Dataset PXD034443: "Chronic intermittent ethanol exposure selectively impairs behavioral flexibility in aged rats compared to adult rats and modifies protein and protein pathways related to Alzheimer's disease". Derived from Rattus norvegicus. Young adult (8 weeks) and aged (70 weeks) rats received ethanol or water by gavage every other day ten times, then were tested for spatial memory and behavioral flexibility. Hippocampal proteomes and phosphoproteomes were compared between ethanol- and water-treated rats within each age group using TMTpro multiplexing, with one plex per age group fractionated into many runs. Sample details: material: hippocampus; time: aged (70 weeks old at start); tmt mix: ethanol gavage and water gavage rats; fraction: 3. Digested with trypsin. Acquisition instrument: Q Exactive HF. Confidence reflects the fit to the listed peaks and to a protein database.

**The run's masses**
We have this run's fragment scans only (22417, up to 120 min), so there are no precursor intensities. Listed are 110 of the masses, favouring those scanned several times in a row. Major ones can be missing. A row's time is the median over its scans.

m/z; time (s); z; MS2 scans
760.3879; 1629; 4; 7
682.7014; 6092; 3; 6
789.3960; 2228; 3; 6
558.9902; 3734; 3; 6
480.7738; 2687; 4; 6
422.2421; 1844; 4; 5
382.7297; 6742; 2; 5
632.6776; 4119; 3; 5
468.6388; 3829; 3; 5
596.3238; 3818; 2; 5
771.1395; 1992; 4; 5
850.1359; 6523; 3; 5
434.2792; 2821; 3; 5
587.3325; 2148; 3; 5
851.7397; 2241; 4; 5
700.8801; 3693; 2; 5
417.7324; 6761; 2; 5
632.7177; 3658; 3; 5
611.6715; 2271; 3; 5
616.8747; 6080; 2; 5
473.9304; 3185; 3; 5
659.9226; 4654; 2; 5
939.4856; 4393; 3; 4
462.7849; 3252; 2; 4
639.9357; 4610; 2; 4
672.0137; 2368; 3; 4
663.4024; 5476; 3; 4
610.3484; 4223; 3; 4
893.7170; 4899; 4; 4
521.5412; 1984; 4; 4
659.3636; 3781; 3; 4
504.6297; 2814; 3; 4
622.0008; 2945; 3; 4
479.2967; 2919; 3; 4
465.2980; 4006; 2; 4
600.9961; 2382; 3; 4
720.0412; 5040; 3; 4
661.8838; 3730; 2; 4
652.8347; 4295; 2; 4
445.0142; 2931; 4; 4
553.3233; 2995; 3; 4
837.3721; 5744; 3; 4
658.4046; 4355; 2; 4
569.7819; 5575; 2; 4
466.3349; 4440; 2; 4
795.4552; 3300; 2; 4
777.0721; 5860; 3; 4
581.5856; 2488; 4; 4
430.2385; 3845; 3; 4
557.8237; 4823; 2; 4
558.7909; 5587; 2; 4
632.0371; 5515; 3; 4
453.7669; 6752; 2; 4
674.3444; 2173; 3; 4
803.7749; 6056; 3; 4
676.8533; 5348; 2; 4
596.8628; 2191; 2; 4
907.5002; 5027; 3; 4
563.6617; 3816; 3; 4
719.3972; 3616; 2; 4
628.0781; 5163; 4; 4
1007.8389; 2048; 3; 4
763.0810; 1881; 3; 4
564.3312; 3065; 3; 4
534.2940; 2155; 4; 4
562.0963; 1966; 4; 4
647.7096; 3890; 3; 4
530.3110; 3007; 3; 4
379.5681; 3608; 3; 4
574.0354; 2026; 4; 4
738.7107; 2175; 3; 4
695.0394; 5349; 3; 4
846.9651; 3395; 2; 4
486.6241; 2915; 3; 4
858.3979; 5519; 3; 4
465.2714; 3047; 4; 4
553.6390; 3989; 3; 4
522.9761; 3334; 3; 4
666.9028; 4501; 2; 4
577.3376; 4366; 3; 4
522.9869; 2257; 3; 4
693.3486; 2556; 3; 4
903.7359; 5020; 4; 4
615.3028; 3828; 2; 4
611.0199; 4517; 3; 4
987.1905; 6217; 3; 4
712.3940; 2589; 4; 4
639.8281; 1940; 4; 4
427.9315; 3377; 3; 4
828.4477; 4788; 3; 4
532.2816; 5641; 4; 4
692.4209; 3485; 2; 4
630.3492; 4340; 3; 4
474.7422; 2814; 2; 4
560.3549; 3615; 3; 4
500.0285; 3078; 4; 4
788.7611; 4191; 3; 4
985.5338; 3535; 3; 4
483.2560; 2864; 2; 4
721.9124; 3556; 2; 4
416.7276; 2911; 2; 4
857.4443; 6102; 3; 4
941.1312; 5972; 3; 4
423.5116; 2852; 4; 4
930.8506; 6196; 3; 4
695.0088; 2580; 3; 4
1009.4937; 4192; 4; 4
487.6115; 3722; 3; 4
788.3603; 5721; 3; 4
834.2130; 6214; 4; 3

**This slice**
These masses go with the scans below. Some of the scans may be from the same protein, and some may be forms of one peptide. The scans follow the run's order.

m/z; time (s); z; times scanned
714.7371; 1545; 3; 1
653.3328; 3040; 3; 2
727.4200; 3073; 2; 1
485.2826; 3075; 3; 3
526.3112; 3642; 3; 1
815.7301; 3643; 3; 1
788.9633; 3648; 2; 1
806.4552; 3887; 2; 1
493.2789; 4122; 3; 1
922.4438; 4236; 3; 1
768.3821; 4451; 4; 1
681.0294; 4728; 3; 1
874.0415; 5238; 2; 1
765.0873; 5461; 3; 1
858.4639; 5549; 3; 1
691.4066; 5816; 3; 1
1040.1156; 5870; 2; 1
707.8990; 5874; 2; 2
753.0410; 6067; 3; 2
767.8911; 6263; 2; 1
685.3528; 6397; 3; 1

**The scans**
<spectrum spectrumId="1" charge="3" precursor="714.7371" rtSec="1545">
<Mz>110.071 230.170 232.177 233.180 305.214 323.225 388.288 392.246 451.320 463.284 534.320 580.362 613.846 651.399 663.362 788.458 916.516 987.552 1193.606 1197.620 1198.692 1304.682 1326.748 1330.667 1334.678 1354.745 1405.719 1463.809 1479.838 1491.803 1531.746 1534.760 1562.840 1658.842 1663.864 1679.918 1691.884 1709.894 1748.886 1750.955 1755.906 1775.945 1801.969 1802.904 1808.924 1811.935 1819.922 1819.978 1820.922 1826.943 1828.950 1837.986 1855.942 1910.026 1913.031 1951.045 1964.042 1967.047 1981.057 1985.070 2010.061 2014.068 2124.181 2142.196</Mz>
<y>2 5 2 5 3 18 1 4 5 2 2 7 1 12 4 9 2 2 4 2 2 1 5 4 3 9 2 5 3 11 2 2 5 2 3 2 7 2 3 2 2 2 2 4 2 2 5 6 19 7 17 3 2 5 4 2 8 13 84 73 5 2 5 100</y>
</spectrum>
Best candidate: [+304.2071]-QTETC[+57.0215]LEAVLLEK[+304.2071], probability 90%
Annotated peaks:
ion	m/z
cleaved tag	305.214
y1	451.320
b2	534.320
y2	580.362
b3	663.362
y10	1479.838
b11	1562.840
b12	1691.884
precursor	2142.196

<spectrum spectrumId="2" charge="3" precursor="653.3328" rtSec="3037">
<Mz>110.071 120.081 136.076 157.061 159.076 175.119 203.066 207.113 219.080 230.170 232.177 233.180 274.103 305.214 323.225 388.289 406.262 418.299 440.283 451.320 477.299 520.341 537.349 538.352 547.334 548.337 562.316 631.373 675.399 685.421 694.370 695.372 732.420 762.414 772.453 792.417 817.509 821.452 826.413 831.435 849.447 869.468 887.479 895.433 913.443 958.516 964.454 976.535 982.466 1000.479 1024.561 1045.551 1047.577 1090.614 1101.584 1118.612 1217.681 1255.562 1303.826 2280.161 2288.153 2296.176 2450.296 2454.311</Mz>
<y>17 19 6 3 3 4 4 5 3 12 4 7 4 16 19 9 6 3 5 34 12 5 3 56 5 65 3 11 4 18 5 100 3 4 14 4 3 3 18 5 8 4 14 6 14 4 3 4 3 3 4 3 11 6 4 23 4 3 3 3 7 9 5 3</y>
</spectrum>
Best candidate: [+304.2071]-TAAM[+15.9949]MSSADSFSK[+304.2071], probability 99%
Annotated peaks:
ion	m/z
Imm-F	120.081
int SA	159.076
int DS	203.066
int AM[+15.9949]	219.080
int SAD	274.103
cleaved tag	305.214
b1	406.262
y1	451.320
b2	477.299
a3	520.341
y2	538.352
b3	548.337
b4-CH4SO	631.373
y3	685.421
b4	695.372
b5-CH4SO	762.414
y4	772.453
b5	826.413
b6-CH4SO	849.447
y5-H2O	869.468
y5	887.479
b6-H2O	895.433
b6	913.443
y6	958.516
b7-H2O	982.466
b7	1000.479
y7	1045.551
b10-H2O	1255.562

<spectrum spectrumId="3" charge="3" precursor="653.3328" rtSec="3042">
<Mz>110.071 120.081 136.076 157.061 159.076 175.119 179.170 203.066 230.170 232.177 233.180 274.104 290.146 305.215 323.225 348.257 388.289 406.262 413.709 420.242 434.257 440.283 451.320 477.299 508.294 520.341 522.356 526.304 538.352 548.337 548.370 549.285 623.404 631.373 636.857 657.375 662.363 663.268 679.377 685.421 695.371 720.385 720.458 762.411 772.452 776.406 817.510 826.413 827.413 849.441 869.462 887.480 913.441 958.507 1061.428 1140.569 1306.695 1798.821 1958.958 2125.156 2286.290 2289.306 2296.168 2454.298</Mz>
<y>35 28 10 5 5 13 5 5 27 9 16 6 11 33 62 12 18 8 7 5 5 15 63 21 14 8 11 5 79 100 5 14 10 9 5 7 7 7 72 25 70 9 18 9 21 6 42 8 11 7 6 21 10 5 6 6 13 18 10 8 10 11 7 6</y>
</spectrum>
The same precursor as scan 2 and at about the same time. A modification may sit on another residue here, which would move the fragments between the two sites. Recurring here: that scan's b3, b5, b6, y1, y2, y3, y4 and y5.
Best candidate: [+304.2071]-TAAMM[+15.9949]SSADSFSK[+304.2071], probability 65%; else [+304.2071]-TAAM[+15.9949]MSSADSFSK[+304.2071], probability 35%
The site of the modification is ambiguous.
Annotated peaks (first sequence):
ion	m/z
Imm-F	120.081
int SA	159.076
int DS	203.066
int SAD	274.104
cleaved tag	305.215
b1	406.262
y1	451.320
b2	477.299
a3	520.341
y2	538.352
b3	548.337
b4	679.377
y3	685.421
b5-CH4SO	762.411
y4	772.452
b5	826.413
b6-CH4SO	849.441
y5-H2O	869.462
y5	887.480
b6	913.441

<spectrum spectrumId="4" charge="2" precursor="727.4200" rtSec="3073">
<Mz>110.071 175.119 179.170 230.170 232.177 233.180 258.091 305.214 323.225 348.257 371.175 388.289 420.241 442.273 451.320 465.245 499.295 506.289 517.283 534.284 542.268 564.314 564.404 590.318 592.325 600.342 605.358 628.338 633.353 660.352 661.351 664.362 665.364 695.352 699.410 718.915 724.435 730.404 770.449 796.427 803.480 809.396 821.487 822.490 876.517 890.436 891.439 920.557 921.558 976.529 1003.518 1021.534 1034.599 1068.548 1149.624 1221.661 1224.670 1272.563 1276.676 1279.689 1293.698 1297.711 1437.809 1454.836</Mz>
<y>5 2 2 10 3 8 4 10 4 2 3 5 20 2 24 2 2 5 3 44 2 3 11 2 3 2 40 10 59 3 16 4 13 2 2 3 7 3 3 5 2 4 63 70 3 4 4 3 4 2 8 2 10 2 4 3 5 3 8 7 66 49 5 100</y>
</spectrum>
Best candidate: [+304.2071]-DNVPC[+57.0215]LK[+304.2071], probability 99%
Annotated peaks:
ion	m/z
cleaved tag	305.214
int PC[+57.0215]L	371.175
b1	420.241
y1	451.320
a2	506.289
b2	534.284
y2	564.404
a3	605.358
b3	633.353
y3	724.435
b4	730.404
y4-H2O	803.480
y4	821.487
b5	890.436
b5 isotope	891.439
y5	920.557
b6	1003.518
y6	1034.599

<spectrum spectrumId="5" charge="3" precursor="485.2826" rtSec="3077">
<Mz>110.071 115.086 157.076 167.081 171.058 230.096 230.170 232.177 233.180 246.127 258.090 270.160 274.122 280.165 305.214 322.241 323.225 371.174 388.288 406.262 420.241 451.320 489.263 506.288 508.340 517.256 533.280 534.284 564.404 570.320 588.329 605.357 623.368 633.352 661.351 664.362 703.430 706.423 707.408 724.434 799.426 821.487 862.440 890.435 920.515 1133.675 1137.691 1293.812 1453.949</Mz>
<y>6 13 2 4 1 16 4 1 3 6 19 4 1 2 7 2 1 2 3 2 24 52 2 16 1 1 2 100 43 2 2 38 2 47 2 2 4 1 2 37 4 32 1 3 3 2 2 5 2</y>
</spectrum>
Same neutral mass as scan 4, in a different charge state and at about the same time. Shared peaks include that scan's b1, b2, b3, b5, y1, y2, y3 and y4.
Best candidate: [+304.2071]-DNVPC[+57.0215]LK[+304.2071], probability 99%
Annotated peaks:
ion	m/z
int PC[+57.0215]-CO	230.096
int C[+57.0215]L-CO	246.127
int PC[+57.0215]	258.090
int C[+57.0215]L	274.122
cleaved tag	305.214
int PC[+57.0215]L	371.174
b1	420.241
y1	451.320
a2	506.288
b2-NH3	517.256
b2	534.284
y2	564.404
a3	605.357
b3	633.352
y3-H2O	706.423
y3-NH3	707.408
y3	724.434
y4	821.487
a5	862.440
b5	890.435

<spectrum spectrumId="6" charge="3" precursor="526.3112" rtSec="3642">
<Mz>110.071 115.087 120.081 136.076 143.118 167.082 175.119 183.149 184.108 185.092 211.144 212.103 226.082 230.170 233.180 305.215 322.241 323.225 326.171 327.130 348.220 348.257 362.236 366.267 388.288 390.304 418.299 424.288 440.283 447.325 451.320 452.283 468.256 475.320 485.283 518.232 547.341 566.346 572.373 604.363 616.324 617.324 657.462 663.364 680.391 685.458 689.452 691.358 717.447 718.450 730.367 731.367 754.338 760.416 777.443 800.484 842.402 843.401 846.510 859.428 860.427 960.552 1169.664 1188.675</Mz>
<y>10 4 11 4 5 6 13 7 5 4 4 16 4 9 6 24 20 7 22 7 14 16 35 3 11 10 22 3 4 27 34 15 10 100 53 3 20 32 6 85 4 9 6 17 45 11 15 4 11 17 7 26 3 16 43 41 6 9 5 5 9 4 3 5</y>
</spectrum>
Best candidate: [+304.2071]-GIPLDPNDK[+304.2071], probability 99%
Annotated peaks:
ion	m/z
int IP-CO	183.149
int PN-CO	184.108
int IP	211.144
int PN	212.103
cleaved tag	305.215
int PLD	326.171
int DPN	327.130
b1	362.236
a2	447.325
y1	451.320
b2	475.320
y2	566.346
b3	572.373
a4	657.462
y3-NH3	663.364
y3	680.391
b4	685.458
y4-NH3	760.416
y4	777.443
b5	800.484
Likely also present: [+304.2071]-IEGIQNMPNVR (3+, m/z 525.63): y1 175.119, y4 485.283, b2 547.341, b3 604.363, y5 616.324, b4 717.447, y6 730.367

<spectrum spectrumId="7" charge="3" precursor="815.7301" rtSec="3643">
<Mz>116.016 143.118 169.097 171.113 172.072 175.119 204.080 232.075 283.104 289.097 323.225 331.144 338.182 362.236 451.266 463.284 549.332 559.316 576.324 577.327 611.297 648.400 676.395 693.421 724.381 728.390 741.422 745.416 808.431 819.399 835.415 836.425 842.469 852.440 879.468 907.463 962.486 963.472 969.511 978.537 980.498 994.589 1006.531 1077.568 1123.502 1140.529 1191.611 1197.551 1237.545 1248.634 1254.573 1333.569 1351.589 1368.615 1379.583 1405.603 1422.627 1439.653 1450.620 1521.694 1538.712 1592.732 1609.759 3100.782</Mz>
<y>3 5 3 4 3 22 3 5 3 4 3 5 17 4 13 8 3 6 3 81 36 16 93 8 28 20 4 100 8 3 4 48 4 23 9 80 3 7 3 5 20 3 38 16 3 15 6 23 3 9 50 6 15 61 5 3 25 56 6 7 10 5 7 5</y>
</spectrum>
Best candidate: [+304.2071]-GTNVC[+57.0215]AVANGGC[+57.0215]QQLC[+57.0215]LYR, probability 99%
Annotated peaks:
ion	m/z
int AV-CO	143.118
int AV	171.113
int NG	172.072
y1	175.119
int C[+57.0215]A-CO	204.080
int C[+57.0215]A	232.075
int C[+57.0215]Q	289.097
int VC[+57.0215]A	331.144
y2	338.182
b1	362.236
y3	451.266
b2	463.284
a3	549.332
b3-H2O	559.316
b3	577.327
y4	611.297
a4	648.400
b4	676.395
y5	724.381
a5	808.431
b5-NH3	819.399
y6-NH3	835.415
b5	836.425
y6	852.440
a6	879.468
b6	907.463
y7-NH3	963.472
a7	978.537
y7	980.498
b7	1006.531
b8	1077.568
y8-NH3	1123.502
y8	1140.529
b9	1191.611
y9	1197.551
y10-NH3	1237.545
b10	1248.634
y10	1254.573
y11-NH3	1351.589
y11	1368.615
y12-NH3	1422.627
y12	1439.653
y13-NH3	1521.694
y13	1538.712
y14-NH3	1592.732
y14	1609.759

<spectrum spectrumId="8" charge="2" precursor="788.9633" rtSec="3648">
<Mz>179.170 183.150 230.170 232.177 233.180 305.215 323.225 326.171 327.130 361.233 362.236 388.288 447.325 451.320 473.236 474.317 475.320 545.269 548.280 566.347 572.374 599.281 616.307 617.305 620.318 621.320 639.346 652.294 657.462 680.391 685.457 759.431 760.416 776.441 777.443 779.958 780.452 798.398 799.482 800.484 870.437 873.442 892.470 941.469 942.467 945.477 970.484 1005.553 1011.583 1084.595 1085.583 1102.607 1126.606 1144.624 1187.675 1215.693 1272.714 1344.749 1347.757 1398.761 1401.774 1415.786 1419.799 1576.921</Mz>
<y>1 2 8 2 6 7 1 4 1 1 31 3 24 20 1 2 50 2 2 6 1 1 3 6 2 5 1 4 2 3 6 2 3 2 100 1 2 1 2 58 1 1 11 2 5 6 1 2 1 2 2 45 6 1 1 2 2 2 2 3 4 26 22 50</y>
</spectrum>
The same neutral mass as scan 6, at another charge and at about the same time. Shared peaks include scan 6's b2, b3, b4, b5, y1, y2, y3 and y4.
Best candidate: [+304.2071]-GIPLDPNDK[+304.2071], probability 99%
Annotated peaks:
ion	m/z
cleaved tag	305.215
int PLD	326.171
int DPN	327.130
b1	362.236
a2	447.325
y1	451.320
b2	475.320
y2	566.347
b3	572.374
int PLDPND	652.294
a4	657.462
y3	680.391
b4	685.457
y4-H2O	759.431
y4-NH3	760.416
y4	777.443
precursor-H2O^2	779.958
precursor-NH3^2	780.452
b5	800.484
y5	892.470
y6	1005.553
b7	1011.583
y7-H2O	1084.595
y7-NH3	1085.583
y7	1102.607
b8	1126.606
y8	1215.693
precursor	1576.921

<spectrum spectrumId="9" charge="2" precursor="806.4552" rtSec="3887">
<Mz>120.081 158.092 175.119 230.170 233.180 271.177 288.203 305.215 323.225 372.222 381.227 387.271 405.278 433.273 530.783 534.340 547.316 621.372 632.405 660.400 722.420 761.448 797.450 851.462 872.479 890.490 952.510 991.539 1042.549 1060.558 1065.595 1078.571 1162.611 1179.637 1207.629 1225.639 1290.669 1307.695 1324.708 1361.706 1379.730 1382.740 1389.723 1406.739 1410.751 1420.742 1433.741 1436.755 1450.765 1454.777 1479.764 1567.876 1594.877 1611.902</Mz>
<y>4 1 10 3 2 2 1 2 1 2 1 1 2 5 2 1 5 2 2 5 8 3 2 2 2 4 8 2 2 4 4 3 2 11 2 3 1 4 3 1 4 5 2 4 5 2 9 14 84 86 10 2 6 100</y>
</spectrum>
Best candidate: [+304.2071]-QNITETSFVLR, probability 99%
Annotated peaks:
ion	m/z
Imm-F	120.081
y1-NH3	158.092
y1	175.119
y2-NH3	271.177
y2	288.203
cleaved tag	305.215
y3	387.271
a1	405.278
b1	433.273
y4	534.340
b2	547.316
y5	621.372
a3	632.405
b3	660.400
y6	722.420
b4	761.448
precursor-H2O^2	797.450
y7	851.462
b5-H2O	872.479
b5	890.490
y8	952.510
b6	991.539
b7-H2O	1060.558
y9	1065.595
b7	1078.571
y10-NH3	1162.611
y10	1179.637
b8-H2O	1207.629
b8	1225.639
b9	1324.708
precursor	1611.902

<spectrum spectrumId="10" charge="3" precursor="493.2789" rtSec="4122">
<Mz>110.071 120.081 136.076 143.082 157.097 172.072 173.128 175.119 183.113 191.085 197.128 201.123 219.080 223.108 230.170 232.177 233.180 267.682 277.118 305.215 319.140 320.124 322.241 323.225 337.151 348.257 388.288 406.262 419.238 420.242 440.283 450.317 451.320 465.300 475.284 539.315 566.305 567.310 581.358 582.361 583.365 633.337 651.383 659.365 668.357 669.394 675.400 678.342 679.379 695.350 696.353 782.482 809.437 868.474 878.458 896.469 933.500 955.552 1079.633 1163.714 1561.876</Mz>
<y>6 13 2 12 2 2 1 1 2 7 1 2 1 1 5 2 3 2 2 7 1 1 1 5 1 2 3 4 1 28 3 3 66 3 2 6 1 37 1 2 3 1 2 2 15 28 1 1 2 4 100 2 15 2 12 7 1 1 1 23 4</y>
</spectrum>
Best candidate: [+304.2071]-DFELSMK[+304.2071], probability 99%
Annotated peaks:
ion	m/z
Imm-F	120.081
int LS-CO	173.128
int LS-H2O	183.113
int SM-CO	191.085
int LS	201.123
int SM	219.080
int FE	277.118
cleaved tag	305.215
b1	420.242
y1	451.320
a2	539.315
b2	567.310
y2	582.361
y3-H2O	651.383
a3	668.357
y3	669.394
b3-H2O	678.342
b3	696.353
y4	782.482
b4	809.437
a5	868.474
b5-H2O	878.458
b5	896.469

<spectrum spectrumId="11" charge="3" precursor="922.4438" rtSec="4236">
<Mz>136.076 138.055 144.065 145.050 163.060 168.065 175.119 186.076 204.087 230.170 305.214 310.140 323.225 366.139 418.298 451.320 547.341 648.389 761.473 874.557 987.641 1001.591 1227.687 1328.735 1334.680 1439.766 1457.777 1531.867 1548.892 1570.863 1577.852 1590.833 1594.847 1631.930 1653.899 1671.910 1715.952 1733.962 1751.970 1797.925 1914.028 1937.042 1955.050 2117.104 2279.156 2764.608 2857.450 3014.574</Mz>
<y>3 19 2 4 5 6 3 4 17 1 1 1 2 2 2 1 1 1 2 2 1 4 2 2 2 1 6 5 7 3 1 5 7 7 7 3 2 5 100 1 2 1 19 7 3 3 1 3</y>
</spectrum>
Best candidate: [+304.2071]-IETILLN[+1216.4229]GTDR, probability 90%
Annotated peaks:
ion	m/z
HexNAc fragment oxonium	138.055
HexNAc fragment oxonium	144.065
HexNAc-2H2O oxonium	168.065
y1	175.119
HexNAc-H2O oxonium	186.076
HexNAc oxonium	204.087
cleaved tag	305.214
HexHexNAc oxonium	366.139
b1	418.298
b2	547.341
b3	648.389
b4	761.473
b5	874.557
b6	987.641
Y0	1548.892
Y1	1751.970
Y2	1955.050
Y3	2117.104
Y4	2279.156

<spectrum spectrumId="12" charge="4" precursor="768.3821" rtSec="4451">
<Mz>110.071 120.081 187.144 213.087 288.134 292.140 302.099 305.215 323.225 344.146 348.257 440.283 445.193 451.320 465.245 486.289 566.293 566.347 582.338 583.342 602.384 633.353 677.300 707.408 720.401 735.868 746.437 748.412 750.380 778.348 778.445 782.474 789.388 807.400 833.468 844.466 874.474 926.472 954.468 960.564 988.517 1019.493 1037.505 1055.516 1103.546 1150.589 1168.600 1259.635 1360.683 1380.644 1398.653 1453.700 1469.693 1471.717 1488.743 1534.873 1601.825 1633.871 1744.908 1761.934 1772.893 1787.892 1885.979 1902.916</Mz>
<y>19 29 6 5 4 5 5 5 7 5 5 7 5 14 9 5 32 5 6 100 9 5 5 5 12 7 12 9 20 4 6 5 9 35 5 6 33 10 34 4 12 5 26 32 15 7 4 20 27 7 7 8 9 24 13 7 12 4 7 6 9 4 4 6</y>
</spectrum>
Best candidate: unknown

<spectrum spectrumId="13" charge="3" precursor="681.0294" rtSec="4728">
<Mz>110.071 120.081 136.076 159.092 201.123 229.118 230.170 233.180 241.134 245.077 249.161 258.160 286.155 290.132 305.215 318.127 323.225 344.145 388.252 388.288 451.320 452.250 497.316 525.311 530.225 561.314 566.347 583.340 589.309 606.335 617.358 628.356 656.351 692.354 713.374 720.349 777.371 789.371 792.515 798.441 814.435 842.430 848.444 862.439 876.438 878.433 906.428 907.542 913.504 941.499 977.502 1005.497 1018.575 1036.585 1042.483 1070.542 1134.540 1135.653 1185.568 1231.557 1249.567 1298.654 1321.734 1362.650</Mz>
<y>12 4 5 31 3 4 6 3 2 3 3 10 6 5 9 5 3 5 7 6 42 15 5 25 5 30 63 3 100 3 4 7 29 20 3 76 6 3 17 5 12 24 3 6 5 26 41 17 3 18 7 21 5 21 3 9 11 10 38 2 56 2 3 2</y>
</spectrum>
Best candidate: [+304.2071]-M[+15.9949]HMWVEDLLDK[+304.2071], probability 99%
Annotated peaks:
ion	m/z
Imm-H	110.071
Imm-W	159.092
int VE-CO	201.123
int VE	229.118
int ED	245.077
b2-H2O^2	286.155
int MW-CO	290.132
cleaved tag	305.215
int MW	318.127
int VED	344.145
y4-NH3^2	388.252
y1	451.320
b1	452.250
b2-CH4SO	525.311
int WVED	530.225
a2	561.314
y2	566.347
b2	589.309
b3-CH4SO	656.351
a3	692.354
b3	720.349
y4	792.515
b4-CH4SO	842.430
a4	878.433
b4	906.428
y5	907.542
b5-CH4SO	941.499
a5	977.502
b5	1005.497
y6-H2O	1018.575
y6	1036.585
b6-CH4SO	1070.542
b6	1134.540
y7	1135.653
b7-CH4SO	1185.568
b7-H2O	1231.557
b7	1249.567
b8-CH4SO	1298.654
y8	1321.734
b8	1362.650

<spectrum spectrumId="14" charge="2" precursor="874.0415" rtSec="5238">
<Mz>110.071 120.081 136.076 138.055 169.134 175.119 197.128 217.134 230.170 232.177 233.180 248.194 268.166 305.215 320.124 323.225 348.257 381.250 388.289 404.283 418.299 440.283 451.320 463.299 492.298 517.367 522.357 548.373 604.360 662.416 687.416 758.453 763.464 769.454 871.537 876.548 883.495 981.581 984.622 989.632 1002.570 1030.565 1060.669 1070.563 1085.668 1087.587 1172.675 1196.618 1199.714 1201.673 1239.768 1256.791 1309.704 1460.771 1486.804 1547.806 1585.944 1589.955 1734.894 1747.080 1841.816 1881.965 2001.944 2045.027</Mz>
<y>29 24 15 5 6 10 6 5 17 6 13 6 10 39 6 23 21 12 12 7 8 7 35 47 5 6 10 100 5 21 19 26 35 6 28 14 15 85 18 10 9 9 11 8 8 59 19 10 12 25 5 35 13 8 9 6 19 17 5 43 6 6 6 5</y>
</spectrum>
Best candidate: [+304.2071]-WPVALITNPK[+304.2071], probability 99%
Annotated peaks:
ion	m/z
int PVA	268.166
cleaved tag	305.215
int PVAL	381.250
y1	451.320
a1	463.299
y2	548.373
y3	662.416
b3	687.416
b4	758.453
y4	763.464
b5	871.537
y5	876.548
b6	984.622
y6	989.632
y7	1060.669
b7	1085.668
b8	1199.714
y9-NH3	1239.768
y9	1256.791
precursor	1747.080

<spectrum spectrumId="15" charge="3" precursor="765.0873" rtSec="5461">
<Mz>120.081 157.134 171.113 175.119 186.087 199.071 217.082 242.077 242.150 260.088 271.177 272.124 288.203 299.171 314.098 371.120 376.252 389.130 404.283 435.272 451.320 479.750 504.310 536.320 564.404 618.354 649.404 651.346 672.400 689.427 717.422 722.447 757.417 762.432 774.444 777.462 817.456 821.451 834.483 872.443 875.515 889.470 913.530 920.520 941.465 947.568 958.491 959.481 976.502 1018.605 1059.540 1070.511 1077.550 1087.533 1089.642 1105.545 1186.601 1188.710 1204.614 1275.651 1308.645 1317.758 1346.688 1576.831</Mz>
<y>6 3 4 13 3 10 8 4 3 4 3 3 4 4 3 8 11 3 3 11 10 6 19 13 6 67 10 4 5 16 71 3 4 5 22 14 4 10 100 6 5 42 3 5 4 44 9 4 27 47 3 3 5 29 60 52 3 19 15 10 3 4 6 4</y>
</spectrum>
Best candidate: [+304.2071]-AQNVGDSEVAAIGQLTFLR, probability 99%
Annotated peaks:
ion	m/z
Imm-F	120.081
int VA	171.113
y1	175.119
int GQ	186.087
int SE-H2O	199.071
int SE	217.082
int GDS-H2O	242.077
int QL	242.150
int GDS	260.088
y2-NH3	271.177
int VGD	272.124
y2	288.203
int IGQ	299.171
b1	376.252
int GDSE	389.130
y3	435.272
b2	504.310
y4	536.320
b3	618.354
y5	649.404
a4	689.427
b4	717.422
b5-NH3	757.417
b5	774.444
y6	777.462
y7-NH3	817.456
y7	834.483
b6-NH3	872.443
b6	889.470
y8	947.568
b7-H2O	958.491
b7-NH3	959.481
b7	976.502
y9	1018.605
a8	1077.550
b8-H2O	1087.533
y10	1089.642
b8	1105.545
b9-H2O	1186.601
y11	1188.710
b9	1204.614
b10	1275.651
y12	1317.758
b11	1346.688
y15	1576.831

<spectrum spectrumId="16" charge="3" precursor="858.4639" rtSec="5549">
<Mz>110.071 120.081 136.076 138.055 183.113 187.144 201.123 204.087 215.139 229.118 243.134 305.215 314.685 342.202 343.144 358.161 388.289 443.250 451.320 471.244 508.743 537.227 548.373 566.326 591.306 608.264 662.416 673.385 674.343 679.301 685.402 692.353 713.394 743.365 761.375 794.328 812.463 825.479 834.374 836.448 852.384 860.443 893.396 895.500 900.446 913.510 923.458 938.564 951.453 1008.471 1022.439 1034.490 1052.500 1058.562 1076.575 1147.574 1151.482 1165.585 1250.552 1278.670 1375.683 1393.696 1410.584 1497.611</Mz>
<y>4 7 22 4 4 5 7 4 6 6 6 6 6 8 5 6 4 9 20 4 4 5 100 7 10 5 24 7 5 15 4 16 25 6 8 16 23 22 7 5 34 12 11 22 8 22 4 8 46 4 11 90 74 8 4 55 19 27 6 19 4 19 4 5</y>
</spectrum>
Best candidate: [+304.2071]-NGDTC[+57.0215]VTLLDLELYNPK[+304.2071], probability 99%
Annotated peaks:
ion	m/z
Imm-Y	136.076
int VT-H2O	183.113
int TL-CO	187.144
int VT	201.123
int TL	215.139
int LD	229.118
int LE	243.134
cleaved tag	305.215
int LLD	342.202
int DLE	358.161
int TLLD	443.250
y1	451.320
int LDLE	471.244
y2	548.373
b3	591.306
y3	662.416
b4-H2O	674.343
b4	692.353
y4	825.479
b5-H2O	834.374
b5	852.384
a6	923.458
y5	938.564
b6	951.453
b7-H2O	1034.490
b7	1052.500
b8-H2O	1147.574
b8	1165.585
b9	1278.670
b10-H2O	1375.683
b10	1393.696

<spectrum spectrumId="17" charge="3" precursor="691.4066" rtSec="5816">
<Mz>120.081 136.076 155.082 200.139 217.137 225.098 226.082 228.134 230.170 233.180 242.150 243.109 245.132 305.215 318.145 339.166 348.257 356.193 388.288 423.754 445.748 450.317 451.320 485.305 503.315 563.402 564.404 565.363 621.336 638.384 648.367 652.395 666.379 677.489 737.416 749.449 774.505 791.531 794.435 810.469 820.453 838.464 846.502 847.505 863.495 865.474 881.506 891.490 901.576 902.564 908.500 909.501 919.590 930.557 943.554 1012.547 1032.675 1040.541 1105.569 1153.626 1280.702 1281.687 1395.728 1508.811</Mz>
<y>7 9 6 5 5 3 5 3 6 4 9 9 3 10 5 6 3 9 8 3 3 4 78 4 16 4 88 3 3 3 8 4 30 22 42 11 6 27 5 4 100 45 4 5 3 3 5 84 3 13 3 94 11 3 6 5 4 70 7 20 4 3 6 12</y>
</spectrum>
Best candidate: [+304.2071]-PTYATAMLQNLLK[+304.2071], probability 99%
Annotated peaks:
ion	m/z
Imm-Y	136.076
int NL-CO	200.139
int ML-CO	217.137
int NL	228.134
int LQ	242.150
int QN	243.109
int ML	245.132
cleaved tag	305.215
int LQN	356.193
y1	451.320
b2-H2O	485.305
b2	503.315
y2	564.404
a3	638.384
b3-H2O	648.367
b3	666.379
y3	677.489
b4	737.416
y4-NH3	774.505
y4	791.531
a5	810.469
b5-H2O	820.453
b5	838.464
a6	881.506
b6-H2O	891.490
y5-NH3	902.564
b6	909.501
y5	919.590
a7	1012.547
y6	1032.675
b7	1040.541
b8	1153.626
b9	1281.687
b10	1395.728
b11	1508.811

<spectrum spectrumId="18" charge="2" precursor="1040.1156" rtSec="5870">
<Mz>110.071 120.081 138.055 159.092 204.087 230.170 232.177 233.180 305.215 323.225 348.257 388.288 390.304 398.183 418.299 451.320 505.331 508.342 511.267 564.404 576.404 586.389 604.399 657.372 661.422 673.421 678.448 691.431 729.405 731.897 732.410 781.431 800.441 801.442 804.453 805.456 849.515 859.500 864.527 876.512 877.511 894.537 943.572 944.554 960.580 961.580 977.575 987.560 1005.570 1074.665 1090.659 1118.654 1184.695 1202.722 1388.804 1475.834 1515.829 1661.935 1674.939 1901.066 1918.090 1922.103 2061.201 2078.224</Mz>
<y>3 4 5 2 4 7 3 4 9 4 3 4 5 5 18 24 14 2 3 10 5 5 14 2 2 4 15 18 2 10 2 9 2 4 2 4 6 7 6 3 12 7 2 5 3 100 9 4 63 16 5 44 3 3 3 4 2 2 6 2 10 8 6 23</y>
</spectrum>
Best candidate: [+304.2071]-LSVSWQIPWNLK[+304.2071], probability 99%
Annotated peaks:
ion	m/z
Imm-W	159.092
cleaved tag	305.215
a1	390.304
int PWN	398.183
b1	418.299
y1	451.320
b2	505.331
int IPWN	511.267
y2	564.404
a3	576.404
b3-H2O	586.389
b3	604.399
y3-NH3	661.422
b4-H2O	673.421
y3	678.448
b4	691.431
a5	849.515
b5-H2O	859.500
y4	864.527
b5	877.511
y5-NH3	944.554
y5	961.580
a6	977.575
b6-H2O	987.560
b6	1005.570
y6	1074.665
a7	1090.659
b7	1118.654
y7	1202.722
y8	1388.804
y9	1475.834
b10	1515.829
y11	1661.935

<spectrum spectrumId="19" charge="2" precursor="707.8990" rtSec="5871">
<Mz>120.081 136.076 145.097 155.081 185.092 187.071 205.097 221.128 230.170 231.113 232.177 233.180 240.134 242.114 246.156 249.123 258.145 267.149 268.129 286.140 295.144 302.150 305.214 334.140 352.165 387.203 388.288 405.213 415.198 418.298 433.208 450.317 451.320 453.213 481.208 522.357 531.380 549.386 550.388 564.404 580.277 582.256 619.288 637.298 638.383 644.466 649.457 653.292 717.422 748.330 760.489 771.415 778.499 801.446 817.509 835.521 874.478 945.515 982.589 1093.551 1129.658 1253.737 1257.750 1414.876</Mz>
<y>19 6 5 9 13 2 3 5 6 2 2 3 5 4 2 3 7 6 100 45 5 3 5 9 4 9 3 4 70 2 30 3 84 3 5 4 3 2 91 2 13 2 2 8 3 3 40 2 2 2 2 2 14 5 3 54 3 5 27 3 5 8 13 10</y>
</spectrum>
Best candidate: [+42.0106]-AATFFGEVVK[+304.2071], probability 99%
Annotated peaks:
ion	m/z
Imm-F	120.081
b2	185.092
int GE	187.071
int FG	205.097
int TF-CO	221.128
int TF-H2O	231.113
int TF	249.123
a3	258.145
int FF-CO	267.149
b3-H2O	268.129
b3	286.140
int FF	295.144
cleaved tag	305.214
int FGE	334.140
int FFG	352.165
a4	405.213
b4-H2O	415.198
b4	433.208
y1	451.320
int TFFG	453.213
int FFGE	481.208
y2	550.388
b5	580.277
b6-H2O	619.288
b6	637.298
y3	649.457
b7-H2O	748.330
y4-H2O	760.489
y4	778.499
y5-H2O	817.509
y5	835.521
y6	982.589
y7	1129.658

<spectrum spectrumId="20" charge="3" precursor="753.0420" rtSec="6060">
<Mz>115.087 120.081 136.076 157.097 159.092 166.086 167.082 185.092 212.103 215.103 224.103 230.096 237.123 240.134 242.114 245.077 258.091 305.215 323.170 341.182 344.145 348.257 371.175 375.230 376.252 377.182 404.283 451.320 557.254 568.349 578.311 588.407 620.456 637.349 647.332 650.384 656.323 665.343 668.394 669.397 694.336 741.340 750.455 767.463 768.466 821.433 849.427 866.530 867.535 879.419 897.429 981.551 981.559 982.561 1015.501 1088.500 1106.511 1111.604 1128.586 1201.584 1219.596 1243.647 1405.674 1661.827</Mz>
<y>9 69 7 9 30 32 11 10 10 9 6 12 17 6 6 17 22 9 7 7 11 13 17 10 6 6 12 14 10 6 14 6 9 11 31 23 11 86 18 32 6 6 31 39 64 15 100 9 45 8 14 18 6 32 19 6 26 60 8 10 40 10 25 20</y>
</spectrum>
Best candidate: [+304.2071]-ADSSPSPC[+57.0215]LWVGTTVGTAF, probability 99%
Annotated peaks:
ion	m/z
Imm-F	120.081
int VG	157.097
Imm-W	159.092
y1	166.086
int SP-H2O	167.082
int SP	185.092
int PC[+57.0215]-CO	230.096
y2	237.123
int PC[+57.0215]	258.091
cleaved tag	305.215
a1	348.257
int PC[+57.0215]L	371.175
b1	376.252
y4-H2O	377.182
int PC[+57.0215]LW	557.254
b3	578.311
a4	637.349
b4-H2O	647.332
int PC[+57.0215]LWV	656.323
b4	665.343
int PSPC[+57.0215]LW	741.340
a6	821.433
b6	849.427
b8-H2O	1088.500
b8	1106.511
b9-H2O	1201.584
b9	1219.596
b10	1405.674

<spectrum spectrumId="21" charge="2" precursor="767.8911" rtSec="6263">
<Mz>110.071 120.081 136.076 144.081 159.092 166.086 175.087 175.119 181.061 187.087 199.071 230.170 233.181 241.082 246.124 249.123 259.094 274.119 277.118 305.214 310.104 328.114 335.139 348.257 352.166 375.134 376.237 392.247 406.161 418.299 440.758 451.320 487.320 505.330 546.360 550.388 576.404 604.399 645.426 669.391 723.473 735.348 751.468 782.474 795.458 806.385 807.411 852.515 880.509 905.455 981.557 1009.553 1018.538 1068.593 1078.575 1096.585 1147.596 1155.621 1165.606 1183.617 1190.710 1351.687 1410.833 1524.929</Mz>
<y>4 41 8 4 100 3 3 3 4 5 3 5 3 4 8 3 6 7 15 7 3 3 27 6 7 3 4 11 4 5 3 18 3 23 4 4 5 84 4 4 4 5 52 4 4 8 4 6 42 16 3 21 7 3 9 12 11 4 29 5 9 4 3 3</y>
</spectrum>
Best candidate: [+304.2071]-SLVFEESSWF, probability 99%
Annotated peaks:
ion	m/z
Imm-F	120.081
Imm-W	159.092
y1	166.086
int EE-H2O	241.082
int SW-CO	246.124
int FE-CO	249.123
int EE	259.094
int SW	274.119
int FE	277.118
cleaved tag	305.214
y2	352.166
b1	392.247
int FEE	406.161
b2-H2O	487.320
b2	505.330
a3	576.404
b3	604.399
a4	723.473
b4	751.468
a5	852.515
b5	880.509
a6	981.557
b6	1009.553
a7	1068.593
b7-H2O	1078.575
b7	1096.585
a8	1155.621
b8-H2O	1165.606
b8	1183.617
b9-H2O	1351.687

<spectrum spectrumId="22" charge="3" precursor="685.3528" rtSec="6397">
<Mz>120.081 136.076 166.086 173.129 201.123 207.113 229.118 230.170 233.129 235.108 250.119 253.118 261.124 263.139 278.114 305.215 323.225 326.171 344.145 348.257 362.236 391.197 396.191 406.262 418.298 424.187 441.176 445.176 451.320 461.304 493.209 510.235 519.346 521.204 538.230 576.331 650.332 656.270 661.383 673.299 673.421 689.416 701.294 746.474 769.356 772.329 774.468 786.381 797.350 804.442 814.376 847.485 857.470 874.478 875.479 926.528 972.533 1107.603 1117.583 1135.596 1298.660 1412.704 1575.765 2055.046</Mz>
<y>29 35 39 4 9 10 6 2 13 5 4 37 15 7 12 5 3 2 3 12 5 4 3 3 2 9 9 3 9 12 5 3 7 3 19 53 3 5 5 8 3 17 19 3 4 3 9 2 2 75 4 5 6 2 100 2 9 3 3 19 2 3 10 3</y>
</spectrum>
Best candidate: [+304.2071]-GVDLDAPYYNYIISF, probability 99%
Annotated peaks:
ion	m/z
Imm-F	120.081
Imm-Y	136.076
y1	166.086
int IS-CO	173.129
int IS	201.123
int DL	229.118
int PY-CO	233.129
y2-H2O	235.108
int YN-CO	250.119
y2	253.118
int PY	261.124
int YN	278.114
cleaved tag	305.215
int DLD	344.145
b1	362.236
int NYI	391.197
int PYY	424.187
int YYN	441.176
b2	461.304
int PYYN	538.230
b3	576.331
b4	689.416
int PYYNY	701.294
b5	804.442
int PYYNYI	814.376
a6	847.485
b6-H2O	857.470
b6	875.479
b7	972.533
a8	1107.603
b8-H2O	1117.583
b8	1135.596
b9	1298.660
b10	1412.704
b11	1575.765

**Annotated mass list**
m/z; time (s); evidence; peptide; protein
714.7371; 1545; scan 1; [+304.2071]-QTETC[+57.0215]LEAVLLEK[+304.2071]; Psmg1
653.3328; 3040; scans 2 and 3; [+304.2071]-TAAM[+15.9949]MSSADSFSK[+304.2071]; Stxbp5
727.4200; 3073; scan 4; [+304.2071]-DNVPC[+57.0215]LK[+304.2071]; Stxbp5
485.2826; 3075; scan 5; [+304.2071]-DNVPC[+57.0215]LK[+304.2071]; Stxbp5
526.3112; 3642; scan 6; [+304.2071]-GIPLDPNDK[+304.2071]; Lrp1
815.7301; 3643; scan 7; [+304.2071]-GTNVC[+57.0215]AVANGGC[+57.0215]QQLC[+57.0215]LYR; Lrp1
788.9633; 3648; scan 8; [+304.2071]-GIPLDPNDK[+304.2071]; Lrp1
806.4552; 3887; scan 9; [+304.2071]-QNITETSFVLR; Stxbp5
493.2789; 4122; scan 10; [+304.2071]-DFELSMK[+304.2071]; Plcl1
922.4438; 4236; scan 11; [+304.2071]-IETILLN[+1216.4229]GTDR; Lrp1
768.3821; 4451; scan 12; unknown; -
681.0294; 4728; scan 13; [+304.2071]-M[+15.9949]HMWVEDLLDK[+304.2071]; Pcyox1
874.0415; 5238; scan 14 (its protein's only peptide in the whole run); [+304.2071]-WPVALITNPK[+304.2071]; Tmem62 (rests on one peptide)
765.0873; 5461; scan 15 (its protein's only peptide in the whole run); [+304.2071]-AQNVGDSEVAAIGQLTFLR; Fbxl18 (rests on one peptide)
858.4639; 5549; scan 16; [+304.2071]-NGDTC[+57.0215]VTLLDLELYNPK[+304.2071]; Lrp1
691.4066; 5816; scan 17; [+304.2071]-PTYATAMLQNLLK[+304.2071]; Myo6
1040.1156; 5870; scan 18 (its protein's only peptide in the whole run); [+304.2071]-LSVSWQIPWNLK[+304.2071]; Pomgnt2 (rests on one peptide)
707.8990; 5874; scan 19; [+42.0106]-AATFFGEVVK[+304.2071]; Psmg1
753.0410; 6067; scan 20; [+304.2071]-ADSSPSPC[+57.0215]LWVGTTVGTAF; Stxbp5
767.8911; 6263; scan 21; [+304.2071]-SLVFEESSWF; Pcyox1
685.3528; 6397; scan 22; [+304.2071]-GVDLDAPYYNYIISF; Lrp1

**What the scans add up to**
- Scans 1 and 19: 2 peptides of Proteasome assembly chaperone 1 (Psmg1, A6KPT1). These scans cover residues 2-11 and 54-66 of its 289 residues.
- Scans 2, 3, 4, 5, 9 and 20: 4 peptides of Syntaxin-binding protein 5 (Stxbp5, Q9WU70). These scans cover residues 596-602, 808-826, 938-948 and 1123-1135 of its 1152 residues.
- Scans 6, 7, 8, 11, 16 and 22: 5 peptides of Prolow-density lipoprotein receptor-related protein 1 (Lrp1, G3V928). These scans cover residues 311-327, 724-734, 1596-1610, 1904-1912 and 2156-2174 of its 4545 residues.
- Scans 13 and 21: 2 peptides of Prenylcysteine oxidase 1 (Pcyox1, Q99ML5). These scans cover residues 125-134 and 152-162 of its 504 residues.